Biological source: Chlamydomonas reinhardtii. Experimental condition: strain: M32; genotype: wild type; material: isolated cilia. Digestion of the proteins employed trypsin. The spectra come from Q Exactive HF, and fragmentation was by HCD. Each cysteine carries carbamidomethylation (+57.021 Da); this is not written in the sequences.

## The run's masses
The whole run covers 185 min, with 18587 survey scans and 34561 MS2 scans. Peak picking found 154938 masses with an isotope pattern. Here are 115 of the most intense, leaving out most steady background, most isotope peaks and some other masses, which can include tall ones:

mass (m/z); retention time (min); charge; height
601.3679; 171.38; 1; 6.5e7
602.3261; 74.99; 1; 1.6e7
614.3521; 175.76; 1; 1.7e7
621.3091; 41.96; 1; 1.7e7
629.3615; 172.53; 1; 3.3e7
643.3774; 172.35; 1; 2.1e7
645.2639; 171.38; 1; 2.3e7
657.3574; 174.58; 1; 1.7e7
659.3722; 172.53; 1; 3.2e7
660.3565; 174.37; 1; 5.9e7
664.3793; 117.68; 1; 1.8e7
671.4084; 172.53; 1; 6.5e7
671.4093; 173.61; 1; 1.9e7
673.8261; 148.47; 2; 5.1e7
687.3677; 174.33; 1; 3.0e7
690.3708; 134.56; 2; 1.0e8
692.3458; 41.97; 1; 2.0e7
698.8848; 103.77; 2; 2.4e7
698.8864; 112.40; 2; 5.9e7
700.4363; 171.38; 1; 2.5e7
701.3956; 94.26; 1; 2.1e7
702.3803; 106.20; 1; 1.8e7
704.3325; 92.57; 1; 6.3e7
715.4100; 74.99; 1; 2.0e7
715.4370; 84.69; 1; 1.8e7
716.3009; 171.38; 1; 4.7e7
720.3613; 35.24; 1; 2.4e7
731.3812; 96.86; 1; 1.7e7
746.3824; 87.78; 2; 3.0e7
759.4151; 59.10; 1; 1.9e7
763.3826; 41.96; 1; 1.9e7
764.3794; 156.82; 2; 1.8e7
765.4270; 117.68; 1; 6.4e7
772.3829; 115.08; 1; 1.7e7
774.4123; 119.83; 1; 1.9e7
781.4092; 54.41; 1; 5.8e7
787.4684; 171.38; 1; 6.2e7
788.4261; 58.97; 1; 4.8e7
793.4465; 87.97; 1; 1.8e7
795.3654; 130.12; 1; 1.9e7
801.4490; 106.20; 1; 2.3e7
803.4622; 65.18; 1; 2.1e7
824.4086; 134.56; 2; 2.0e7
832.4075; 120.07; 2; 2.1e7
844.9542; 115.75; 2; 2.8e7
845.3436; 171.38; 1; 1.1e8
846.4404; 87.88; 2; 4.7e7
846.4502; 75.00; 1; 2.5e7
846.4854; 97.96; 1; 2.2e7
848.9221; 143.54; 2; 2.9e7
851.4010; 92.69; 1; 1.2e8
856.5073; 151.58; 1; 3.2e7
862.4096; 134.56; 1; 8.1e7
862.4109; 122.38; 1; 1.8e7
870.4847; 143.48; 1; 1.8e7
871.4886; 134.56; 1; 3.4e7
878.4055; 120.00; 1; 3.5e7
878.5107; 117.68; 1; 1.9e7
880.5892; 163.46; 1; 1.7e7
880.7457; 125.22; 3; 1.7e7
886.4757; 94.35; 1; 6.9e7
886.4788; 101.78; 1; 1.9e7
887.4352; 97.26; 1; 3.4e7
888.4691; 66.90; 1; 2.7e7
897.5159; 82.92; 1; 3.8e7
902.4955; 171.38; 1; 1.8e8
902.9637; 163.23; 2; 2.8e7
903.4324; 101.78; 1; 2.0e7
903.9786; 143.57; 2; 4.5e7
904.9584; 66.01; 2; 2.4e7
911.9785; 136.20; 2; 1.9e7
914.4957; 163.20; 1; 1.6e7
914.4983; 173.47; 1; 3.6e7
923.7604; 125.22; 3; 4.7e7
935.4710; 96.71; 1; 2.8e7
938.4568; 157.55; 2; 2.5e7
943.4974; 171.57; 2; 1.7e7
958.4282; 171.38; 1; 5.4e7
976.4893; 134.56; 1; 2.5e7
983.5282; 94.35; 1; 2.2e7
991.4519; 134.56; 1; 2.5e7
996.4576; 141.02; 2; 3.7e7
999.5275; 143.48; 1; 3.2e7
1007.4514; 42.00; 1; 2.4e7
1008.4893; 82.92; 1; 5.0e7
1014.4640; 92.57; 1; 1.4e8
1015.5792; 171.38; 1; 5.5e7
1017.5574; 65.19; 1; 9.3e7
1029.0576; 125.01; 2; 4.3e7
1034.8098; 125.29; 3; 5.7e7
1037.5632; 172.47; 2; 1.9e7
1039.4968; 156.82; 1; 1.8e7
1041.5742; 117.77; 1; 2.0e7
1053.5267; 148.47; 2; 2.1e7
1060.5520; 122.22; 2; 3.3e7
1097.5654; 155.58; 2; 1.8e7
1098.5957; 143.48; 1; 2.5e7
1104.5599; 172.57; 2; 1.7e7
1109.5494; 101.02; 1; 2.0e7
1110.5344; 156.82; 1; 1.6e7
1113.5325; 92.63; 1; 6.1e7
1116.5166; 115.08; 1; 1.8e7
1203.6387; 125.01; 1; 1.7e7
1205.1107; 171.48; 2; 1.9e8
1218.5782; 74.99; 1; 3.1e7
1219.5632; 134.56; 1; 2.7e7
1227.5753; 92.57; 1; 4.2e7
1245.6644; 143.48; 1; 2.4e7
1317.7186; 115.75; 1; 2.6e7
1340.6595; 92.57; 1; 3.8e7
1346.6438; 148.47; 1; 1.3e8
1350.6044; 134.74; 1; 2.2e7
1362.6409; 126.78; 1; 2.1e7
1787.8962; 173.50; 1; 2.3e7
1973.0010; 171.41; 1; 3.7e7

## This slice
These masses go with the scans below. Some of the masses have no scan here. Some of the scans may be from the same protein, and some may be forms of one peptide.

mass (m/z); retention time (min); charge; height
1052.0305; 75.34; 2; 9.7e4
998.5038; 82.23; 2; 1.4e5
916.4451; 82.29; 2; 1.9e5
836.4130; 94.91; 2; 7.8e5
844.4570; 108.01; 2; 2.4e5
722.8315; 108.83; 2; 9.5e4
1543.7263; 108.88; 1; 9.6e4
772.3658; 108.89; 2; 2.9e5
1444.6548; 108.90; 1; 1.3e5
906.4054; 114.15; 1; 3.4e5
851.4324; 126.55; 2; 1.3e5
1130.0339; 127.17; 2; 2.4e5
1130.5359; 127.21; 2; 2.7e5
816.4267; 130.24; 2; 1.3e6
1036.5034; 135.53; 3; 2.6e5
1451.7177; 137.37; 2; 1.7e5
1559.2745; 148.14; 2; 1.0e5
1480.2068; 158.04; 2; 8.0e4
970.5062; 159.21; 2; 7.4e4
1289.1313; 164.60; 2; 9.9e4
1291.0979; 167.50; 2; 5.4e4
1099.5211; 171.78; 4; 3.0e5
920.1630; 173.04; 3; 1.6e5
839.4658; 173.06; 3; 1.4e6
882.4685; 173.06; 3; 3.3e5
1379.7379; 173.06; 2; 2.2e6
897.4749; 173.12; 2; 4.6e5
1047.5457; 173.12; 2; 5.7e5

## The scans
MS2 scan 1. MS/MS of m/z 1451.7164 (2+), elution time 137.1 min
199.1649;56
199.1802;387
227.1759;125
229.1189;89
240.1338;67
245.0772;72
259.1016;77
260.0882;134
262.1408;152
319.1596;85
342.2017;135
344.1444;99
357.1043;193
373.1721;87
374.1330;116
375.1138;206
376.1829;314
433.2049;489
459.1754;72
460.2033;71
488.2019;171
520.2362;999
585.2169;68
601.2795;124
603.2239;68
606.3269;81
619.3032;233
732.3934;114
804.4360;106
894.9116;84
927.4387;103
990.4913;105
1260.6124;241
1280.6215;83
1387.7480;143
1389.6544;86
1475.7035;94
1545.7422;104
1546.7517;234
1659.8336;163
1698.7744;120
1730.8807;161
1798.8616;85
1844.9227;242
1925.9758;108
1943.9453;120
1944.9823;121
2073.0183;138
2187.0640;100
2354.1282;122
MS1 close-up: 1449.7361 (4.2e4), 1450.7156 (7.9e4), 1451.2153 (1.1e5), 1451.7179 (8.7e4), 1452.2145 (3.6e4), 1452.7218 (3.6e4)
ID: IIDGSDLDEVN[Deamidated]ALAVDRDGEALVSGGGDK isolated at M+1
Reliability: 0.70
Not ruled out: IIDGSDLDEVNALAVDRDGEALVSGGGDK isolated at M+2 0.15
Interpreted peaks for the leading candidate:
- y2+, 262.1408
- y3+, 319.1596
- y4+, 376.1829
- y5+, 433.2049
- y6+, 520.2362
- y7+, 619.3032
- y8+, 732.3934
- y13+, 1260.6124
- y16+, 1545.7422
- y19+, 1844.9227
- y20+, 1943.9453
- y21+, 2073.0183
- y26++, 1280.6215
- b2+, 227.1759
- b3+, 342.2017
- b6+, 601.2795
- y20-H2O+, 1925.9758
- a2+, 199.1802
- int ID, 229.1189
- int DE, 245.0772
- int SGGG, 259.1016
- int DGS, 260.0882
- int DLD, 344.1444
- int IDGS, 373.1721
- int DGSD, 375.1138
- int DEVN[Deamidated], 459.1754
- y16+ iso1, 1546.7517

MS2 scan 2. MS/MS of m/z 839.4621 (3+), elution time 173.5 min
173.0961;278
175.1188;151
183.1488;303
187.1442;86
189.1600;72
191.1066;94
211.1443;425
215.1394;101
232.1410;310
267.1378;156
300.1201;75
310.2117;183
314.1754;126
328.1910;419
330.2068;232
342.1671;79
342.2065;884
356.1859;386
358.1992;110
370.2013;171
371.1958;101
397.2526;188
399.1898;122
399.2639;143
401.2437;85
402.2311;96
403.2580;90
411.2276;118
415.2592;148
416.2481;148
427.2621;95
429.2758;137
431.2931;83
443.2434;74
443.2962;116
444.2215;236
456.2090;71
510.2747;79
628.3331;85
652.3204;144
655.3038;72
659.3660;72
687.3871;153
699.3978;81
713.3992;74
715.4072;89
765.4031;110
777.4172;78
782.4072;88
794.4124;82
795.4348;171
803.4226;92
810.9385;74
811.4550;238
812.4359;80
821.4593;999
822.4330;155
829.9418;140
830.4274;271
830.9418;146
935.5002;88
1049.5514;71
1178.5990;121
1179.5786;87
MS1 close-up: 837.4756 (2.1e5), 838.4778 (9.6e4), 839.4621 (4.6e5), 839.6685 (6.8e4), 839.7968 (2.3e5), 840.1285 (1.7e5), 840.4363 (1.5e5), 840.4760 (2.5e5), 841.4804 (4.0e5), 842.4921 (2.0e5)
ID: PLVLNSVIGFGGAIENGLIAHPDGR
Reliability: 0.90
Interpreted peaks:
- y1+, 175.1188
- y2+, 232.1410
- y4+, 444.2215
- y6+, 652.3204
- y7+, 765.4031
- y9+, 935.5002
- y10+, 1049.5514
- y11+, 1178.5990
- b2+, 211.1443
- b3+, 310.2117
- y16-H2O++, 803.4226
- a2+, 183.1488
- int GAIE, 371.1958

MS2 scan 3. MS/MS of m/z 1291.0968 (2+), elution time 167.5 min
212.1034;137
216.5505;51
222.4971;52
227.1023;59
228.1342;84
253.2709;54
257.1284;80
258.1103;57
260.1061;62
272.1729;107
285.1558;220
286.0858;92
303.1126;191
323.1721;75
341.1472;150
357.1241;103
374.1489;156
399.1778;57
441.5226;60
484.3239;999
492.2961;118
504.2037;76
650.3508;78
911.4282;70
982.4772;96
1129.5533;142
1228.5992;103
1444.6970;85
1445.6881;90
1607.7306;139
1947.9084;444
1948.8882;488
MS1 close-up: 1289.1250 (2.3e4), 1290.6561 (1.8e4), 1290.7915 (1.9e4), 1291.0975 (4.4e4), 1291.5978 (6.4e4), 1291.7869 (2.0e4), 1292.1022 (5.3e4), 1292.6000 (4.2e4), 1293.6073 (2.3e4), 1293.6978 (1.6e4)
ID: INGMAFPNEYSEVFATCGTGFIR
Reliability: 0.99
Interpreted peaks:
- y4+, 492.2961
- y6+, 650.3508
- y8+, 911.4282
- y9+, 982.4772
- y10+, 1129.5533
- y11+, 1228.5992
- y13+, 1444.6970
- y14+, 1607.7306
- y17+, 1947.9084
- b2+, 228.1342
- b3+, 285.1558
- int GMA, 260.1061
- int NGM, 303.1126
- int PNE, 341.1472
- int NGMA, 374.1489
- y13+ iso1, 1445.6881

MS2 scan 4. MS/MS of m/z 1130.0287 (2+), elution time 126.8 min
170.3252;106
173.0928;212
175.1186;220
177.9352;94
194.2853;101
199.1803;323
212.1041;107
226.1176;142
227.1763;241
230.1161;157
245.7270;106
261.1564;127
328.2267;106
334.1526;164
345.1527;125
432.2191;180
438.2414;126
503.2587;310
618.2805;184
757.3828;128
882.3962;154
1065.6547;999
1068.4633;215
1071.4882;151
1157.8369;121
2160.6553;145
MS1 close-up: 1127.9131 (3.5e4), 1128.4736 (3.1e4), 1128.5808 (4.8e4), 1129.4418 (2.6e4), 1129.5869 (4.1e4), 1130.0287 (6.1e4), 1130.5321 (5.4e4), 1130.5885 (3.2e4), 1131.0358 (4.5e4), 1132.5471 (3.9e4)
ID: LITAGNFNM[Oxidation]NVWTYDAGNNK
Reliability: 0.90
Interpreted peaks:
- y2+, 261.1564
- y4+, 432.2191
- y5+, 503.2587
- y6+, 618.2805
- y8+, 882.3962
- y9+, 1068.4633
- b2+, 227.1763
- b3+, 328.2267
- a2+, 199.1803
- int TAG-H2O, 212.1041
- int TAG, 230.1161

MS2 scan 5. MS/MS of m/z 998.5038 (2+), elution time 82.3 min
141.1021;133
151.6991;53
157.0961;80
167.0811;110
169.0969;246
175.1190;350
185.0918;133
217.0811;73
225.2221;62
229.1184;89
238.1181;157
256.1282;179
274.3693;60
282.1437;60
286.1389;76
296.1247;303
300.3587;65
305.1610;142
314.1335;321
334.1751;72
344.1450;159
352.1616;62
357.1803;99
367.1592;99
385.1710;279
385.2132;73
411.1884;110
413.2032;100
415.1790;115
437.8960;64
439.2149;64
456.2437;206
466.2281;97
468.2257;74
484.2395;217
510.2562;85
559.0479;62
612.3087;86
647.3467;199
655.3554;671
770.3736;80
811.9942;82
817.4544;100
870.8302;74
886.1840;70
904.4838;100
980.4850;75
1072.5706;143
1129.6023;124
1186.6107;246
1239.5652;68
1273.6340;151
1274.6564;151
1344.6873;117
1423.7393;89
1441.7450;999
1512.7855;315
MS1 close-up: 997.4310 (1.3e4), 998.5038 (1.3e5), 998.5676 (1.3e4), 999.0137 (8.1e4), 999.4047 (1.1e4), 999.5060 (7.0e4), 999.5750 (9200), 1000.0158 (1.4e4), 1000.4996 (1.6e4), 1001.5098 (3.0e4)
ID: APSEVAPASGGPASAVGSAAVSR
Reliability: 0.90
Interpreted peaks:
- y1+, 175.1190
- y7+, 647.3467
- y9+, 817.4544
- y10+, 904.4838
- y12+, 1072.5706
- y13+, 1129.6023
- y14+, 1186.6107
- y15+, 1273.6340
- y16+, 1344.6873
- y17+, 1441.7450
- y18+, 1512.7855
- b2+, 169.0969
- b3+, 256.1282
- b4+, 385.1710
- b5+, 484.2395
- y17-H2O+, 1423.7393
- b3-H2O+, 238.1181
- b4-H2O+, 367.1592
- b5-H2O+, 466.2281
- a2+, 141.1021
- a5+, 456.2437
- int VG, 157.0961
- int PS-H2O, 167.0811
- int PS, 185.0918
- int SE, 217.0811
- int EV, 229.1184
- int PSE-H2O, 296.1247
- int PSE, 314.1335
- int PSEV, 413.2032

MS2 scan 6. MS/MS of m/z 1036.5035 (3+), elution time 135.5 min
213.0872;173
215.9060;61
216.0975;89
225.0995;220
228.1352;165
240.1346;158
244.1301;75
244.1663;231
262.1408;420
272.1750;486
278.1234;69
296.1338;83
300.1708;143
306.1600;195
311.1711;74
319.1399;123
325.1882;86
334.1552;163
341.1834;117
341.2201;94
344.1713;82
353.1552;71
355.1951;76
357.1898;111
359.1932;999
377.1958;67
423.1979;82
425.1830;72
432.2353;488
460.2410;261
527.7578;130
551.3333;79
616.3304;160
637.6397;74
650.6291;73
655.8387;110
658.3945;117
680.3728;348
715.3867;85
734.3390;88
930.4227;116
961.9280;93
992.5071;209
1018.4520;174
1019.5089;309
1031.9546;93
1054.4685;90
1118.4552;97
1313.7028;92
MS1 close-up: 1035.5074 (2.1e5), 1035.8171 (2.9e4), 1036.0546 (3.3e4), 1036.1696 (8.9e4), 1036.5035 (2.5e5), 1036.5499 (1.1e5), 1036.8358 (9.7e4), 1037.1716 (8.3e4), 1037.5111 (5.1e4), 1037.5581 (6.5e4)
ID: LWGYDEGHCYFVGVAHSGAITAVGVTPDK isolated at M+1
Reliability: 0.90
Interpreted peaks:
- y2+, 262.1408
- y3+, 359.1932
- y4+, 460.2410
- y6+, 616.3304
- b2+, 300.1708
- b3+, 357.1898
- b18++, 1018.4520
- y2-H2O+, 244.1301
- y3-H2O+, 341.1834
- a2+, 272.1750
- int SGA, 216.0975
- int GVA, 228.1352
- int AHS-H2O, 278.1234
- int AHS, 296.1338
- int AHSG, 353.1552

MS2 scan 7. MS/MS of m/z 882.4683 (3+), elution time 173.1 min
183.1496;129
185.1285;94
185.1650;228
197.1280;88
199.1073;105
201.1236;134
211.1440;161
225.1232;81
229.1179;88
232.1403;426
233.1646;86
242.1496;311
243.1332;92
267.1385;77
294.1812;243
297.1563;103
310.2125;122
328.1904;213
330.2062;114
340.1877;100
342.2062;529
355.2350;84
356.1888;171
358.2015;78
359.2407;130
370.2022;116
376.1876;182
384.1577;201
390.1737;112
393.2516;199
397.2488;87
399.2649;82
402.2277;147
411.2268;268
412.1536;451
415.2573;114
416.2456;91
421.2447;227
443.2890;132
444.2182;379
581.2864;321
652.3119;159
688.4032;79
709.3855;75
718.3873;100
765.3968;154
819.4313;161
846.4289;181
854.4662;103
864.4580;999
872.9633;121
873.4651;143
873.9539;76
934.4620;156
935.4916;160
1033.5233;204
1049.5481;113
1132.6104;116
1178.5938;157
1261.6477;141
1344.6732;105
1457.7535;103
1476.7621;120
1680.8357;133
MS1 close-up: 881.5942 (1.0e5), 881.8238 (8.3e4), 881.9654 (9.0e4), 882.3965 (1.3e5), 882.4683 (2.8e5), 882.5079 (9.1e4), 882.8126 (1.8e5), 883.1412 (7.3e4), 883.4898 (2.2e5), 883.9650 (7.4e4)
Relative to scan 2, the neutral mass is about 129.02 Da heavier. Recurring here: scan 2's y2+, y4+, y6+, y7+, y9+, y10+ and y11+.
ID: EPLVLNSVIGFGGAIENGLIAHPDGR
Reliability: 0.85
Interpreted peaks:
- y2+, 232.1403
- y4+, 444.2182
- y5+, 581.2864
- y6+, 652.3119
- y7+, 765.3968
- y9+, 935.4916
- y10+, 1049.5481
- y11+, 1178.5938
- y15+, 1476.7621
- y17+, 1680.8357
- b3+, 340.1877
- b4-H2O+, 421.2447
- a2+, 199.1073
- int GAI, 242.1496
- int PLV, 310.2125
- int GLIA, 355.2350

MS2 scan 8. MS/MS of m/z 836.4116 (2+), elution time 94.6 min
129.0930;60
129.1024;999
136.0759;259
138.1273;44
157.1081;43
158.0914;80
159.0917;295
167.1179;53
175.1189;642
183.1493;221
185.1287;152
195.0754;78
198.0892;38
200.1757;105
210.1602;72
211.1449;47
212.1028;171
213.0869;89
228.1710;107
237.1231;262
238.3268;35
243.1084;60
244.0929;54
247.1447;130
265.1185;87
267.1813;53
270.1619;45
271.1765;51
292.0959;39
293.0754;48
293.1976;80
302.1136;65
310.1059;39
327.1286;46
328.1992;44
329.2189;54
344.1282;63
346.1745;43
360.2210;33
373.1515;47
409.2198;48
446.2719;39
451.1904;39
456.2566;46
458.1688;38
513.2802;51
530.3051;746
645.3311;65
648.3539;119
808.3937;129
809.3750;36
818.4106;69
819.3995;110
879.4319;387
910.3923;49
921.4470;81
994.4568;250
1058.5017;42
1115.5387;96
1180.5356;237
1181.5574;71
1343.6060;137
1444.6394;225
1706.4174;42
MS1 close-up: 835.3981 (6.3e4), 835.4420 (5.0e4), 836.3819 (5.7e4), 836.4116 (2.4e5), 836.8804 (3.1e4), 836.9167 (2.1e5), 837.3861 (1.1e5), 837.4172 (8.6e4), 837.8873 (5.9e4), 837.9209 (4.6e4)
ID: KVTYWDAYDGNAIR
Reliability: 0.99
Interpreted peaks:
- y1+, 175.1189
- y5+, 530.3051
- y6+, 645.3311
- y7+, 808.3937
- y8+, 879.4319
- y9+, 994.4568
- y10+, 1180.5356
- y11+, 1343.6060
- y12+, 1444.6394
- b2+, 228.1710
- b3+, 329.2189
- y1-H2O+, 157.1081
- y1-NH3+, 158.0914
- y2-NH3+, 271.1765
- y4-NH3+, 456.2566
- y5-NH3+, 513.2802
- b2-H2O+, 210.1602
- b2-NH3+, 211.1449
- a2+, 200.1757
- int AI, 185.1287
- int TY-CO, 237.1231
- int GNA, 243.1084
- int TY, 265.1185
- int WD, 302.1136
- int WDA, 373.1515
- imm. Y, 136.0759
- imm. W, 159.0917

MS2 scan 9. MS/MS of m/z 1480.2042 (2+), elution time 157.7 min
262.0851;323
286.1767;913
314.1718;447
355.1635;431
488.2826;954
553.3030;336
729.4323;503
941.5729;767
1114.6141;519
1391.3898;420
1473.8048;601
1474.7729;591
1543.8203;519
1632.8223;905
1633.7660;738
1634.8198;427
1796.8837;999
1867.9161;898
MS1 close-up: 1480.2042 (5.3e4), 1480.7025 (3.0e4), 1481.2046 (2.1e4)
ID: SVVVDANDEYAYCGTTTGDVLQIALER
Reliability: 0.90
Interpreted peaks:
- y4+, 488.2826
- y6+, 729.4323
- y8+, 941.5729
- y14+, 1473.8048
- y16+, 1796.8837
- y17+, 1867.9161
- b3+, 286.1767
- b6-H2O+, 553.3030
- int VVD, 314.1718

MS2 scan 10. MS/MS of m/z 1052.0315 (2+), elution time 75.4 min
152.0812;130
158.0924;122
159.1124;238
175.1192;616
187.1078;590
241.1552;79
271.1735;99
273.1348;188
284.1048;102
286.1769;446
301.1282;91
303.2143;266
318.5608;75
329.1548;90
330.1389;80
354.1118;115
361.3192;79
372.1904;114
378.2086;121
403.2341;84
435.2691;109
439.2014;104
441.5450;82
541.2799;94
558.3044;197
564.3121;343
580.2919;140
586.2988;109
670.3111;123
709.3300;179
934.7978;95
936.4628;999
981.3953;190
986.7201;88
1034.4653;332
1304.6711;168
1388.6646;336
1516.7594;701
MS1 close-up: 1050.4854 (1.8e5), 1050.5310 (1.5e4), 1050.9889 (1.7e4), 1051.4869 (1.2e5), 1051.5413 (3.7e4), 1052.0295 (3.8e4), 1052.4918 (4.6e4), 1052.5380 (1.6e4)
ID: SVVYHPDESQLVTAGTDRK isolated at M+1
Reliability: 0.85
Interpreted peaks:
- y2+, 303.2143
- y12+, 1304.6711
- y14+, 1516.7594
- b2+, 187.1078
- b3+, 286.1769
- b5+, 586.2988
- y5-H2O+, 558.3044
- a2+, 159.1124

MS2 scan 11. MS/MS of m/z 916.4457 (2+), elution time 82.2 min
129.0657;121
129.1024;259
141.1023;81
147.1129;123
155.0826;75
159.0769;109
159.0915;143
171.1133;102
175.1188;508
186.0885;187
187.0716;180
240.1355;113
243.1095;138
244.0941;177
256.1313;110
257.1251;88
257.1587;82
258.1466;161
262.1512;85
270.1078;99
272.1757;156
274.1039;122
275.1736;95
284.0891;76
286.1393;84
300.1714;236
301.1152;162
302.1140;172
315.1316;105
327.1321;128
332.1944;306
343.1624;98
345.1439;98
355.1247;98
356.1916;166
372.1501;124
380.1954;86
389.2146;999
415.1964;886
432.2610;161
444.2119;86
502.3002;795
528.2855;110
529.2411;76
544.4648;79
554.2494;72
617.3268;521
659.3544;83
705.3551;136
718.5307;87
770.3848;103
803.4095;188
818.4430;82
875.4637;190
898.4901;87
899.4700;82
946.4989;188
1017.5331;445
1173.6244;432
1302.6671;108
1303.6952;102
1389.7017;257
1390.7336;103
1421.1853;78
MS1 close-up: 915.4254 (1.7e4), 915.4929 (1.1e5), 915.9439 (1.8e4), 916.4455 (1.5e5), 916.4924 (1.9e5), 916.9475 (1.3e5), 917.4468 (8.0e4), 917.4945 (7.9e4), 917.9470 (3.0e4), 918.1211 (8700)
ID: AGQDASEGVAAGLGSEAVSR
Reliability: 0.99
Interpreted peaks:
- y1+, 175.1188
- y2+, 262.1512
- y4+, 432.2610
- y7+, 705.3551
- y8+, 818.4430
- y9+, 875.4637
- y10+, 946.4989
- y11+, 1017.5331
- y13+, 1173.6244
- y14+, 1302.6671
- y15+, 1389.7017
- b2+, 129.0657
- b3+, 257.1251
- b4+, 372.1501
- b4-NH3+, 355.1247
- int LGS-H2O, 240.1355
- int LGS, 258.1466
- int DAS, 274.1039
- int EGV, 286.1393
- int GQD, 301.1152
- int QDA, 315.1316
- int ASEG, 345.1439

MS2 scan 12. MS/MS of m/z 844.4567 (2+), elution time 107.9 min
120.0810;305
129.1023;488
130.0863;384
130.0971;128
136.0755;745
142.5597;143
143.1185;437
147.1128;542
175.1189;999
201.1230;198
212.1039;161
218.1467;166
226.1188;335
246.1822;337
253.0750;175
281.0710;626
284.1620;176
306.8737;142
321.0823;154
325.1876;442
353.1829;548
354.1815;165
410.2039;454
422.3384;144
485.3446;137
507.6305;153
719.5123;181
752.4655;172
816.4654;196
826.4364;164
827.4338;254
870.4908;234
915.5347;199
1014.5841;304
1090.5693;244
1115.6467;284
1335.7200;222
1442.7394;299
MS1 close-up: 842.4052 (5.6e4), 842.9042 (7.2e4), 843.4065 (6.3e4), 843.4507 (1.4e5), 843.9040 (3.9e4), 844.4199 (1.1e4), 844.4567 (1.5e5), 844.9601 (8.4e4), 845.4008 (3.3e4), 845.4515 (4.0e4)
ID: [Gln->pyro-Glu]-QAAVGYTVSIRPTDVK
Reliability: 0.90
Interpreted peaks:
- y1+, 147.1128
- y2+, 246.1822
- y8+, 915.5347
- y9+, 1014.5841
- y10+, 1115.6467
- y12+, 1335.7200
- b4+, 353.1829
- b5+, 410.2039
- b14+, 1442.7394
- y1-H2O+, 129.1023
- y1-NH3+, 130.0863
- a3+, 226.1188
- a4+, 325.1876
- int TV, 201.1230
- imm. Y, 136.0755

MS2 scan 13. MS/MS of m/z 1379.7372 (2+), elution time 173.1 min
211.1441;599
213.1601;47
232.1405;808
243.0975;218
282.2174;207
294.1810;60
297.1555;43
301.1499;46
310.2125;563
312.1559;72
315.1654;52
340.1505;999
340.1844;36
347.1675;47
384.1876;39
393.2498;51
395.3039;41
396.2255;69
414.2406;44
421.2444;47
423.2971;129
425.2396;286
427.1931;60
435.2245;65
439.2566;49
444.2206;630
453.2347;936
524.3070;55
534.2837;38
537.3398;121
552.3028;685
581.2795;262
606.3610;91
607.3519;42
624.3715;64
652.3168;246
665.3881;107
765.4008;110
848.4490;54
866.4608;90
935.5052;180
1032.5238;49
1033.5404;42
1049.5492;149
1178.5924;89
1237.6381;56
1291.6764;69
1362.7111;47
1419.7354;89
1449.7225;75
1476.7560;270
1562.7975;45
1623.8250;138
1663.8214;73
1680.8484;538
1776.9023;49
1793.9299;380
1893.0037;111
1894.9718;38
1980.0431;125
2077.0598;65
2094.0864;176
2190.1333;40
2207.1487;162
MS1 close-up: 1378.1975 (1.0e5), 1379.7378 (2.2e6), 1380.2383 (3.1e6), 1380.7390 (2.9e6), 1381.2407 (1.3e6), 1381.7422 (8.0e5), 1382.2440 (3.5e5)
Relative to scan 7, this peptide measures about 113.08 Da heavier. Recurring here: scan 7's y5+, y6+, y7+, y9+, y10+, y11+, y15+ and y17+.
ID: [Acetyl]-AEPLVLNSVIGFGGAIENGLIAHPDGR
Reliability: 0.99
Interpreted peaks:
- y2+, 232.1405
- y3+, 347.1675
- y4+, 444.2206
- y5+, 581.2795
- y6+, 652.3168
- y7+, 765.4008
- y9+, 935.5052
- y10+, 1049.5492
- y11+, 1178.5924
- y12+, 1291.6764
- y13+, 1362.7111
- y14+, 1419.7354
- y15+, 1476.7560
- y16+, 1623.8250
- y17+, 1680.8484
- y18+, 1793.9299
- y19+, 1893.0037
- y20+, 1980.0431
- y21+, 2094.0864
- y22+, 2207.1487
- b2+, 243.0975
- b3+, 340.1505
- b4+, 453.2347
- b5+, 552.3028
- b6+, 665.3881
- b8+, 866.4608
- y4-NH3+, 427.1931
- y10-NH3+, 1032.5238
- y17-NH3+, 1663.8214
- y18-NH3+, 1776.9023
- y21-NH3+, 2077.0598
- y22-NH3+, 2190.1333
- b4-H2O+, 435.2245
- b8-H2O+, 848.4490
- a3+, 312.1559
- a4+, 425.2396
- a5+, 524.3070
- int PL, 211.1441
- int LV, 213.1601
- int LNS-H2O, 297.1555
- int NSV, 301.1499
- int PLV, 310.2125
- int LNS, 315.1654
- int EPL, 340.1844
- int PLVL, 423.2971
- int EPLV, 439.2566
- int PLVLN, 537.3398
- int PLVLNS, 624.3715

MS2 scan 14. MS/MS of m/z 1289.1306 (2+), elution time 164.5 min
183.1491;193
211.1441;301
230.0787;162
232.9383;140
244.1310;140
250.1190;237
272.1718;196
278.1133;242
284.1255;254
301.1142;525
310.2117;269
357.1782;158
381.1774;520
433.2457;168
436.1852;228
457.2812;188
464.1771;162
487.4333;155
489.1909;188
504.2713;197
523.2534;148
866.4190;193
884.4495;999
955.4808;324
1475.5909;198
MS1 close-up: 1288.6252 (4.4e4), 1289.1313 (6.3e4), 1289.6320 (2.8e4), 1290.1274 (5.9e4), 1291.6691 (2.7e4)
ID: ADNYLENMPIVFVDAPPADAATNK isolated at M+1
Reliability: 0.85
Interpreted peaks:
- y4+, 433.2457
- y5+, 504.2713
- y9+, 884.4495
- y10+, 955.4808
- b3+, 301.1142
- b4+, 464.1771
- y2-NH3+, 244.1310
- a4+, 436.1852
- int DAP, 284.1255
- int PIV, 310.2117
- int LEN, 357.1782
- int DAPP, 381.1774
- int PIVF, 457.2812
- int PPADAA, 523.2534

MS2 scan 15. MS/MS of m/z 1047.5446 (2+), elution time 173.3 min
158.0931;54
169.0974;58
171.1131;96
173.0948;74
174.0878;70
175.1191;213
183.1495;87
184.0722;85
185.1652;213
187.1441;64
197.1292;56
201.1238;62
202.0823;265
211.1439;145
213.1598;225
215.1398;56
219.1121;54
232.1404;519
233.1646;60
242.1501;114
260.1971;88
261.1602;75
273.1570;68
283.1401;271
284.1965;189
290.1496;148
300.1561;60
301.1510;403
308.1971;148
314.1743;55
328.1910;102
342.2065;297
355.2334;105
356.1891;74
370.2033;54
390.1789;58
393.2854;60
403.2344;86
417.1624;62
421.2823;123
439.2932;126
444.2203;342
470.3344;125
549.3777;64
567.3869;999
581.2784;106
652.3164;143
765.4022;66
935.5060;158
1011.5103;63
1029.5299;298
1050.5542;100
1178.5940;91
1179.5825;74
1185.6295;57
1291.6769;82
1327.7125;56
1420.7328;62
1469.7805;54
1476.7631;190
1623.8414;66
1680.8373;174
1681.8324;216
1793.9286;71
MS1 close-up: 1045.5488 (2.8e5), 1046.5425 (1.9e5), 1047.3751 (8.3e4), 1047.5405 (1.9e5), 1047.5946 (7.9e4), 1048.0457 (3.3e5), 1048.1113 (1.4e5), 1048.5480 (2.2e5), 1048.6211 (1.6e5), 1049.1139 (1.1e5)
Against scan 2, this peptide measures about 422.29 Da lighter. Recurring here: scan 2's y1+, y2+, y4+, y6+, y7+, y9+ and y11+.
ID: NSVIGFGGAIENGLIAHPDGR
Reliability: 0.99
Interpreted peaks:
- y1+, 175.1191
- y2+, 232.1404
- y4+, 444.2203
- y5+, 581.2784
- y6+, 652.3164
- y7+, 765.4022
- y9+, 935.5060
- y11+, 1178.5940
- y12+, 1291.6769
- y15+, 1476.7631
- y17+, 1680.8373
- y18+, 1793.9286
- b2+, 202.0823
- b3+, 301.1510
- y1-NH3+, 158.0931
- b2-H2O+, 184.0722
- b3-H2O+, 283.1401
- a2+, 174.0878
- a3+, 273.1570
- int GAI, 242.1501
- int GLI, 284.1965
- int GLIA, 355.2334
- y17+ iso1, 1681.8324

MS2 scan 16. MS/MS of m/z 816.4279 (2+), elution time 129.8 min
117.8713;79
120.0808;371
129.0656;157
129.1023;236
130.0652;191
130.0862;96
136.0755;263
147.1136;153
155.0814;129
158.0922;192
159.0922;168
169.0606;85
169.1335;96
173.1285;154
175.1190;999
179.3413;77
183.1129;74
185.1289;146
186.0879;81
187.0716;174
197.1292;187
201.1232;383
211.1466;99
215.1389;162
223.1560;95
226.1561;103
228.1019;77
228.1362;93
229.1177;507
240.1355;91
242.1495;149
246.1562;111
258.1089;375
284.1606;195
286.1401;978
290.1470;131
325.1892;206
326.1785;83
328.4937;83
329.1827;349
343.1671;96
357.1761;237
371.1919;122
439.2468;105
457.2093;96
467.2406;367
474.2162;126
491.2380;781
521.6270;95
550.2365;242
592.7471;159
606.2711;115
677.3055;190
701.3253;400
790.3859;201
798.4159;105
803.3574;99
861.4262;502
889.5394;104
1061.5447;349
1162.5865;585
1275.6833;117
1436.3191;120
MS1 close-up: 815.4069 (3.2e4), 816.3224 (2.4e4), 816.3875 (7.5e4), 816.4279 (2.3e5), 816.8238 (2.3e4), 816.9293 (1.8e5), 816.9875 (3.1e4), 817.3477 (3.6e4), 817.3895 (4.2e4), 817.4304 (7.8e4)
ID: VEGAITSIALADMNAR
Reliability: 0.99
Interpreted peaks:
- y1+, 175.1190
- y2+, 246.1562
- y4+, 491.2380
- y5+, 606.2711
- y6+, 677.3055
- y7+, 790.3859
- y8+, 861.4262
- y10+, 1061.5447
- y11+, 1162.5865
- y12+, 1275.6833
- b2+, 229.1177
- b3+, 286.1401
- b4+, 357.1761
- y1-NH3+, 158.0922
- y3-NH3+, 343.1671
- y4-NH3+, 474.2162
- a2+, 201.1232
- a4+, 329.1827
- int GA, 129.0656
- int EG-H2O, 169.0606
- int AI, 185.1289
- int NA, 186.0879
- int EG, 187.0716
- int IT-H2O, 197.1292
- int IT, 215.1389
- int GAI, 242.1495
- int EGA, 258.1089
- int EGAI, 371.1919

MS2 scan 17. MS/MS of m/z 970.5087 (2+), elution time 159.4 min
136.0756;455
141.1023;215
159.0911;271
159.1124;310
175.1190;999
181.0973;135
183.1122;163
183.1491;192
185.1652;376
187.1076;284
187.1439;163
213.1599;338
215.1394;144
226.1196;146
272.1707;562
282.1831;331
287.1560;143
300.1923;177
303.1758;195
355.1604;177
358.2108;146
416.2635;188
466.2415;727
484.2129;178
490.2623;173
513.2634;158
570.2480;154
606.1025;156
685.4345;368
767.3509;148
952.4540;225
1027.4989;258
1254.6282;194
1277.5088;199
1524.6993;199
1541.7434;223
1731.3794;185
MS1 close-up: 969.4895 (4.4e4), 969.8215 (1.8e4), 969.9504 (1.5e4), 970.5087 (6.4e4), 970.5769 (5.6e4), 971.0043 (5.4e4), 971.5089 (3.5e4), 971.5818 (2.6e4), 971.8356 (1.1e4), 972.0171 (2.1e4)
ID: IVSVGTEGGIFIWDYQR
Reliability: 0.99
Interpreted peaks:
- y1+, 175.1190
- y2+, 303.1758
- y3+, 466.2415
- y5+, 767.3509
- y7+, 1027.4989
- y10+, 1254.6282
- y13+, 1541.7434
- b2+, 213.1599
- b3+, 300.1923
- b3-H2O+, 282.1831
- a2+, 185.1652
- int VS-CO, 159.1124
- int VS, 187.1076
- imm. Y, 136.0756
- imm. W, 159.0911

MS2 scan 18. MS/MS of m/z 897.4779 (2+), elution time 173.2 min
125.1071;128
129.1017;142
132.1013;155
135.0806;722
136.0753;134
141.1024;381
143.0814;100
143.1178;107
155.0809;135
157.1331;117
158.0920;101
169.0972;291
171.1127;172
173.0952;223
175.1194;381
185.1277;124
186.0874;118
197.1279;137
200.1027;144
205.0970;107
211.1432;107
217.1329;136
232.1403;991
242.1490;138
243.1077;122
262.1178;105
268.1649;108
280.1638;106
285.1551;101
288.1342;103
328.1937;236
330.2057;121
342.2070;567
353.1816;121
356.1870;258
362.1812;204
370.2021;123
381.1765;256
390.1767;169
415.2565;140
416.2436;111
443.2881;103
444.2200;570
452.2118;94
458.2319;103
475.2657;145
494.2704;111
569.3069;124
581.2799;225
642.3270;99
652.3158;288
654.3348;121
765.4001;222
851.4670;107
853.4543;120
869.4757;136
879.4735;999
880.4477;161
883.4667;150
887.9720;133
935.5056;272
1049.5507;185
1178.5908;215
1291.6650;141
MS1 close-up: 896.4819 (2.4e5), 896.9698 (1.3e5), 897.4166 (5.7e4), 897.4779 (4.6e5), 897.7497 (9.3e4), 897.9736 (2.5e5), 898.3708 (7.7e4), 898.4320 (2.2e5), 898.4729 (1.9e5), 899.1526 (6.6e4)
Relative to scan 15, this peptide measures about 300.13 Da lighter. The two peak together, so the shorter may have broken off the longer in the ion source. The peaks in common include that scan's y2+, y4+, y5+, y6+, y7+, y9+, y11+ and y12+.
ID: IGFGGAIENGLIAHPDGR
Reliability: 0.99
Interpreted peaks:
- y1+, 175.1194
- y2+, 232.1403
- y4+, 444.2200
- y5+, 581.2799
- y6+, 652.3158
- y7+, 765.4001
- y9+, 935.5056
- y10+, 1049.5507
- y11+, 1178.5908
- y12+, 1291.6650
- b2+, 171.1127
- y1-NH3+, 158.0920
- a2+, 143.1178
- int GGA, 186.0874
- int GAI, 242.1490
- int GFG, 262.1178
- int NGL, 285.1551

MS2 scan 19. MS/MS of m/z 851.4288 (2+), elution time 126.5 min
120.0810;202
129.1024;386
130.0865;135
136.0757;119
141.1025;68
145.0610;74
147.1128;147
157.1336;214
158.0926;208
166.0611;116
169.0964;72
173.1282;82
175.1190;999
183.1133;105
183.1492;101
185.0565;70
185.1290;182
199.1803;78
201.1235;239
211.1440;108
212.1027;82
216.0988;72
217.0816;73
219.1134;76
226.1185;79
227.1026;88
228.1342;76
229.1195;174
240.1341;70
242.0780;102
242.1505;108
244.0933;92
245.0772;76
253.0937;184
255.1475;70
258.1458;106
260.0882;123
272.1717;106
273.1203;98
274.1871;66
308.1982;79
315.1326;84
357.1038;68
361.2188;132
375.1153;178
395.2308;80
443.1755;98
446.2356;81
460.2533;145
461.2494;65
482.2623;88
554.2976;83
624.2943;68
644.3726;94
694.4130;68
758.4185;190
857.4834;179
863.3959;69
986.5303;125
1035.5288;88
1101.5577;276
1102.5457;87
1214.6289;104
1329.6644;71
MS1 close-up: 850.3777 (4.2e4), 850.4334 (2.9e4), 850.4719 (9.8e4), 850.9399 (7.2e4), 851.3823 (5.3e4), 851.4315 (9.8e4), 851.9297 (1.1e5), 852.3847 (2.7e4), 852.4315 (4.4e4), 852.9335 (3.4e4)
ID: IDGSDLDEVNALAVDR
Reliability: 0.99
Interpreted peaks:
- y1+, 175.1190
- y4+, 460.2533
- y6+, 644.3726
- y7+, 758.4185
- y8+, 857.4834
- y9+, 986.5303
- y10+, 1101.5577
- y11+, 1214.6289
- y12+, 1329.6644
- b2+, 229.1195
- y1-NH3+, 158.0926
- y2-NH3+, 273.1203
- a2+, 201.1235
- a3+, 258.1458
- int DGS-H2O, 242.0780
- int DGS, 260.0882
- int DGSD, 375.1153

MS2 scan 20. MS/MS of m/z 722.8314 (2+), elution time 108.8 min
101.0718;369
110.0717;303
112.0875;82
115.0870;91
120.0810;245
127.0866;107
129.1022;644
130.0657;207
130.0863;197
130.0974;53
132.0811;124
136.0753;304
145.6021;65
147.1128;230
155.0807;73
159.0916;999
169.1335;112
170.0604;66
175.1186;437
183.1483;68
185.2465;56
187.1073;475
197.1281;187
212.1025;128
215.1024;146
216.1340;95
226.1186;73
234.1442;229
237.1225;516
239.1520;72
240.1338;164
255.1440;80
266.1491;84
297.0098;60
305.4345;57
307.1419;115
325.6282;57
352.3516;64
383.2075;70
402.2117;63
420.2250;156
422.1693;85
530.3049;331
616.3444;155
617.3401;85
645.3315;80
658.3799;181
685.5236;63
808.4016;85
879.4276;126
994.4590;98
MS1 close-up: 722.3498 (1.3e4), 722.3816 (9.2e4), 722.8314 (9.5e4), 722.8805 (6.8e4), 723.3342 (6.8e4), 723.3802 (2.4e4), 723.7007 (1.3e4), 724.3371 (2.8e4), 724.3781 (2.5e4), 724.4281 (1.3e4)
Against scan 8, this peptide measures about 227.16 Da lighter. The peaks in common include that scan's y1+, y5+, y6+, y7+, y8+ and y9+.
ID: TYWDAYDGNAIR
Reliability: 0.99
Interpreted peaks:
- y1+, 175.1186
- y5+, 530.3049
- y6+, 645.3315
- y7+, 808.4016
- y8+, 879.4276
- y9+, 994.4590
- a2+, 237.1225
- imm. R-NH3, 112.0875
- imm. Y, 136.0753
- imm. W, 159.0916

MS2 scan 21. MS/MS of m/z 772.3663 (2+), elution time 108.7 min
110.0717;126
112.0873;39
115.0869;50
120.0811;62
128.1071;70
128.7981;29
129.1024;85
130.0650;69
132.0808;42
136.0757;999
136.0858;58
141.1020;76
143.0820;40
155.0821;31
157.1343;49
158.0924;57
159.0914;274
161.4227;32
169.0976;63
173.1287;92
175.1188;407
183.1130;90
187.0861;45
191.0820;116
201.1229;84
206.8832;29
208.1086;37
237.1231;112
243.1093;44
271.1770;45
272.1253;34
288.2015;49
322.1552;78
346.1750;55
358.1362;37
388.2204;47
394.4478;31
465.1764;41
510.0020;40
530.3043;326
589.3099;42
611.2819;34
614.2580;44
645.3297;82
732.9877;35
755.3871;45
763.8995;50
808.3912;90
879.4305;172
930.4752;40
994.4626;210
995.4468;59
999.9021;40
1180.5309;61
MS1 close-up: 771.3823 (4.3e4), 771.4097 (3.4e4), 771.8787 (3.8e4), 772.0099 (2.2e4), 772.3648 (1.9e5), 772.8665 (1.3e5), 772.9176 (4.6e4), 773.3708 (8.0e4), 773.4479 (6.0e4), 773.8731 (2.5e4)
Relative to scan 20, this peptide measures about 99.07 Da heavier. Shared peaks include scan 20's y1+, y5+, y6+, y7+, y8+ and y9+.
ID: VTYWDAYDGNAIR
Reliability: 0.99
Interpreted peaks:
- y1+, 175.1188
- y2+, 288.2015
- y5+, 530.3043
- y6+, 645.3297
- y7+, 808.3912
- y8+, 879.4305
- y9+, 994.4626
- y10+, 1180.5309
- b2+, 201.1229
- y1-NH3+, 158.0924
- y2-NH3+, 271.1770
- b2-H2O+, 183.1130
- b3-H2O+, 346.1750
- a2+, 173.1287
- int GNA, 243.1093
- int DGNA, 358.1362
- int YWD, 465.1764
- imm. R-NH3, 112.0873
- imm. Y, 136.0757
- imm. W, 159.0914

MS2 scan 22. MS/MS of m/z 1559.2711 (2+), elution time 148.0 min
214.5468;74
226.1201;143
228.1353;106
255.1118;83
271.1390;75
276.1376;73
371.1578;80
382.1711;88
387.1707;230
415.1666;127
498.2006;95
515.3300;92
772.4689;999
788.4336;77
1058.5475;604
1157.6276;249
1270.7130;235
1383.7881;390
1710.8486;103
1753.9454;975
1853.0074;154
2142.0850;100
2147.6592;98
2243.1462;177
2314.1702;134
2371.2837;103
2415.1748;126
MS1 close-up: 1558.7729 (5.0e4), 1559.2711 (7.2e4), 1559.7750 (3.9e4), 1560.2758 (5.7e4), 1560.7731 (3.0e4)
ID: GNVQM[Oxidation]GVTATCEVPTGDILVGGGDGSLQVLR isolated at M+1
Reliability: 0.55
Not ruled out: GNVQ[Deamidated]M[Oxidation]GVTATCEVPTGDILVGGGDGSLQVLR 0.25; GN[Deamidated]VQM[Oxidation]GVTATCEVPTGDILVGGGDGSLQVLR 0.10
Interpreted peaks for the leading candidate:
- y4+, 515.3300
- y7+, 772.4689
- y11+, 1058.5475
- y12+, 1157.6276
- y13+, 1270.7130
- y14+, 1383.7881
- y18+, 1753.9454
- y19+, 1853.0074
- y21+, 2142.0850
- y22+, 2243.1462
- y23+, 2314.1702
- b3+, 271.1390
- b4-NH3+, 382.1711
- int VQ, 228.1353
- int PTGD, 371.1578

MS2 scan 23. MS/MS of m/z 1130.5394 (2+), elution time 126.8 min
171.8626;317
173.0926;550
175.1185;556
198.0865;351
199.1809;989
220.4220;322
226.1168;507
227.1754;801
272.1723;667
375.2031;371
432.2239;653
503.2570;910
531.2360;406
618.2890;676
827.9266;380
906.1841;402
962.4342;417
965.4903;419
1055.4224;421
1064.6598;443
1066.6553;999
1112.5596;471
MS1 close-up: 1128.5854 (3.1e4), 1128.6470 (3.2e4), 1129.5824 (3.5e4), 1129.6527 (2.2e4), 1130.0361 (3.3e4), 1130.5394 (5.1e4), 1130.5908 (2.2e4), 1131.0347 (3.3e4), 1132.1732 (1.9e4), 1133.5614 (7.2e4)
ID: LITAGNFNM[Oxidation]NVWTYDAGNNK isolated at M+1
Reliability: 0.80
Interpreted peaks:
- y3+, 375.2031
- y4+, 432.2239
- y5+, 503.2570
- y6+, 618.2890
- b2+, 227.1754
- a2+, 199.1809

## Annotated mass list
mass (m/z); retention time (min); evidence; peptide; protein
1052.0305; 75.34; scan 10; SVVYHPDESQLVTAGTDRK isolated at M+1; CFAP52
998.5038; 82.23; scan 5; APSEVAPASGGPASAVGSAAVSR; Uncharacterized protein (A0A2K3E5Z8)
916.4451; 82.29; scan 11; AGQDASEGVAAGLGSEAVSR; Uncharacterized protein (A0A2K3E5Z8)
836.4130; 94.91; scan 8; KVTYWDAYDGNAIR; CFAP52
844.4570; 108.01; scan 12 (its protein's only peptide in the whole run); [Gln->pyro-Glu]-QAAVGYTVSIRPTDVK; Pherophorin domain-containing protein (A0A2K3E1H8) (rests on one peptide)
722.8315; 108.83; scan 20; TYWDAYDGNAIR; CFAP52
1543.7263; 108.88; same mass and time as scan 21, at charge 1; VTYWDAYDGNAIR; CFAP52
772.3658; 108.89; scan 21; VTYWDAYDGNAIR; CFAP52
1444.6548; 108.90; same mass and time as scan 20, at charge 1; TYWDAYDGNAIR; CFAP52
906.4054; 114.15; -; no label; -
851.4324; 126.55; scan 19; IDGSDLDEVNALAVDR; CFAP52
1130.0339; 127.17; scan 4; LITAGNFNM[Oxidation]NVWTYDAGNNK; CFAP52
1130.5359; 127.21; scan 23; LITAGNFNM[Oxidation]NVWTYDAGNNK isolated at M+1 (uncertain); CFAP52, if the peptide is right
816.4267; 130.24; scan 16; VEGAITSIALADMNAR; CFAP52
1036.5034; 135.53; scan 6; LWGYDEGHCYFVGVAHSGAITAVGVTPDK isolated at M+1; CFAP52
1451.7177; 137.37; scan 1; IIDGSDLDEVN[Deamidated]ALAVDRDGEALVSGGGDK isolated at M+1 (uncertain); CFAP52
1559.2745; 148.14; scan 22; GNVQM[Oxidation]GVTATCEVPTGDILVGGGDGSLQVLR isolated at M+1 (uncertain); a variant or close relative of CFAP52
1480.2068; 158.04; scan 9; SVVVDANDEYAYCGTTTGDVLQIALER; CFAP52
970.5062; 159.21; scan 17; IVSVGTEGGIFIWDYQR; CFAP52
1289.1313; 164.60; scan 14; ADNYLENMPIVFVDAPPADAATNK isolated at M+1; Uncharacterized protein (A0A2K3E5Z8)
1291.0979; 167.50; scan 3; INGMAFPNEYSEVFATCGTGFIR; CFAP52
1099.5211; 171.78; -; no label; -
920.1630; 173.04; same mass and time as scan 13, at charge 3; [Acetyl]-AEPLVLNSVIGFGGAIENGLIAHPDGR; CFAP52
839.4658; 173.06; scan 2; PLVLNSVIGFGGAIENGLIAHPDGR; CFAP52
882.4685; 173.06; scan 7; EPLVLNSVIGFGGAIENGLIAHPDGR; CFAP52
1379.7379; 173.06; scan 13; [Acetyl]-AEPLVLNSVIGFGGAIENGLIAHPDGR; CFAP52
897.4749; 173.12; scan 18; IGFGGAIENGLIAHPDGR; CFAP52
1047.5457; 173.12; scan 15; NSVIGFGGAIENGLIAHPDGR; CFAP52

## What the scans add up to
- Scans 1, 2, 3, 4, 6, 7, 8, 9, 10, 13, 15, 16, 17, 18, 19, 20, 21 and 22: 18 peptides of Cilia- and flagella-associated protein 52 (CFAP52, A8ILK1) or of its close relatives. Scan 23 may belong here too.
- Scans 5, 11 and 14: 3 peptides of Uncharacterized protein (CHLRE_01g019900v5, A0A2K3E5Z8). These scans cover residues 219-238, 306-328 and 760-783 of its 799 residues.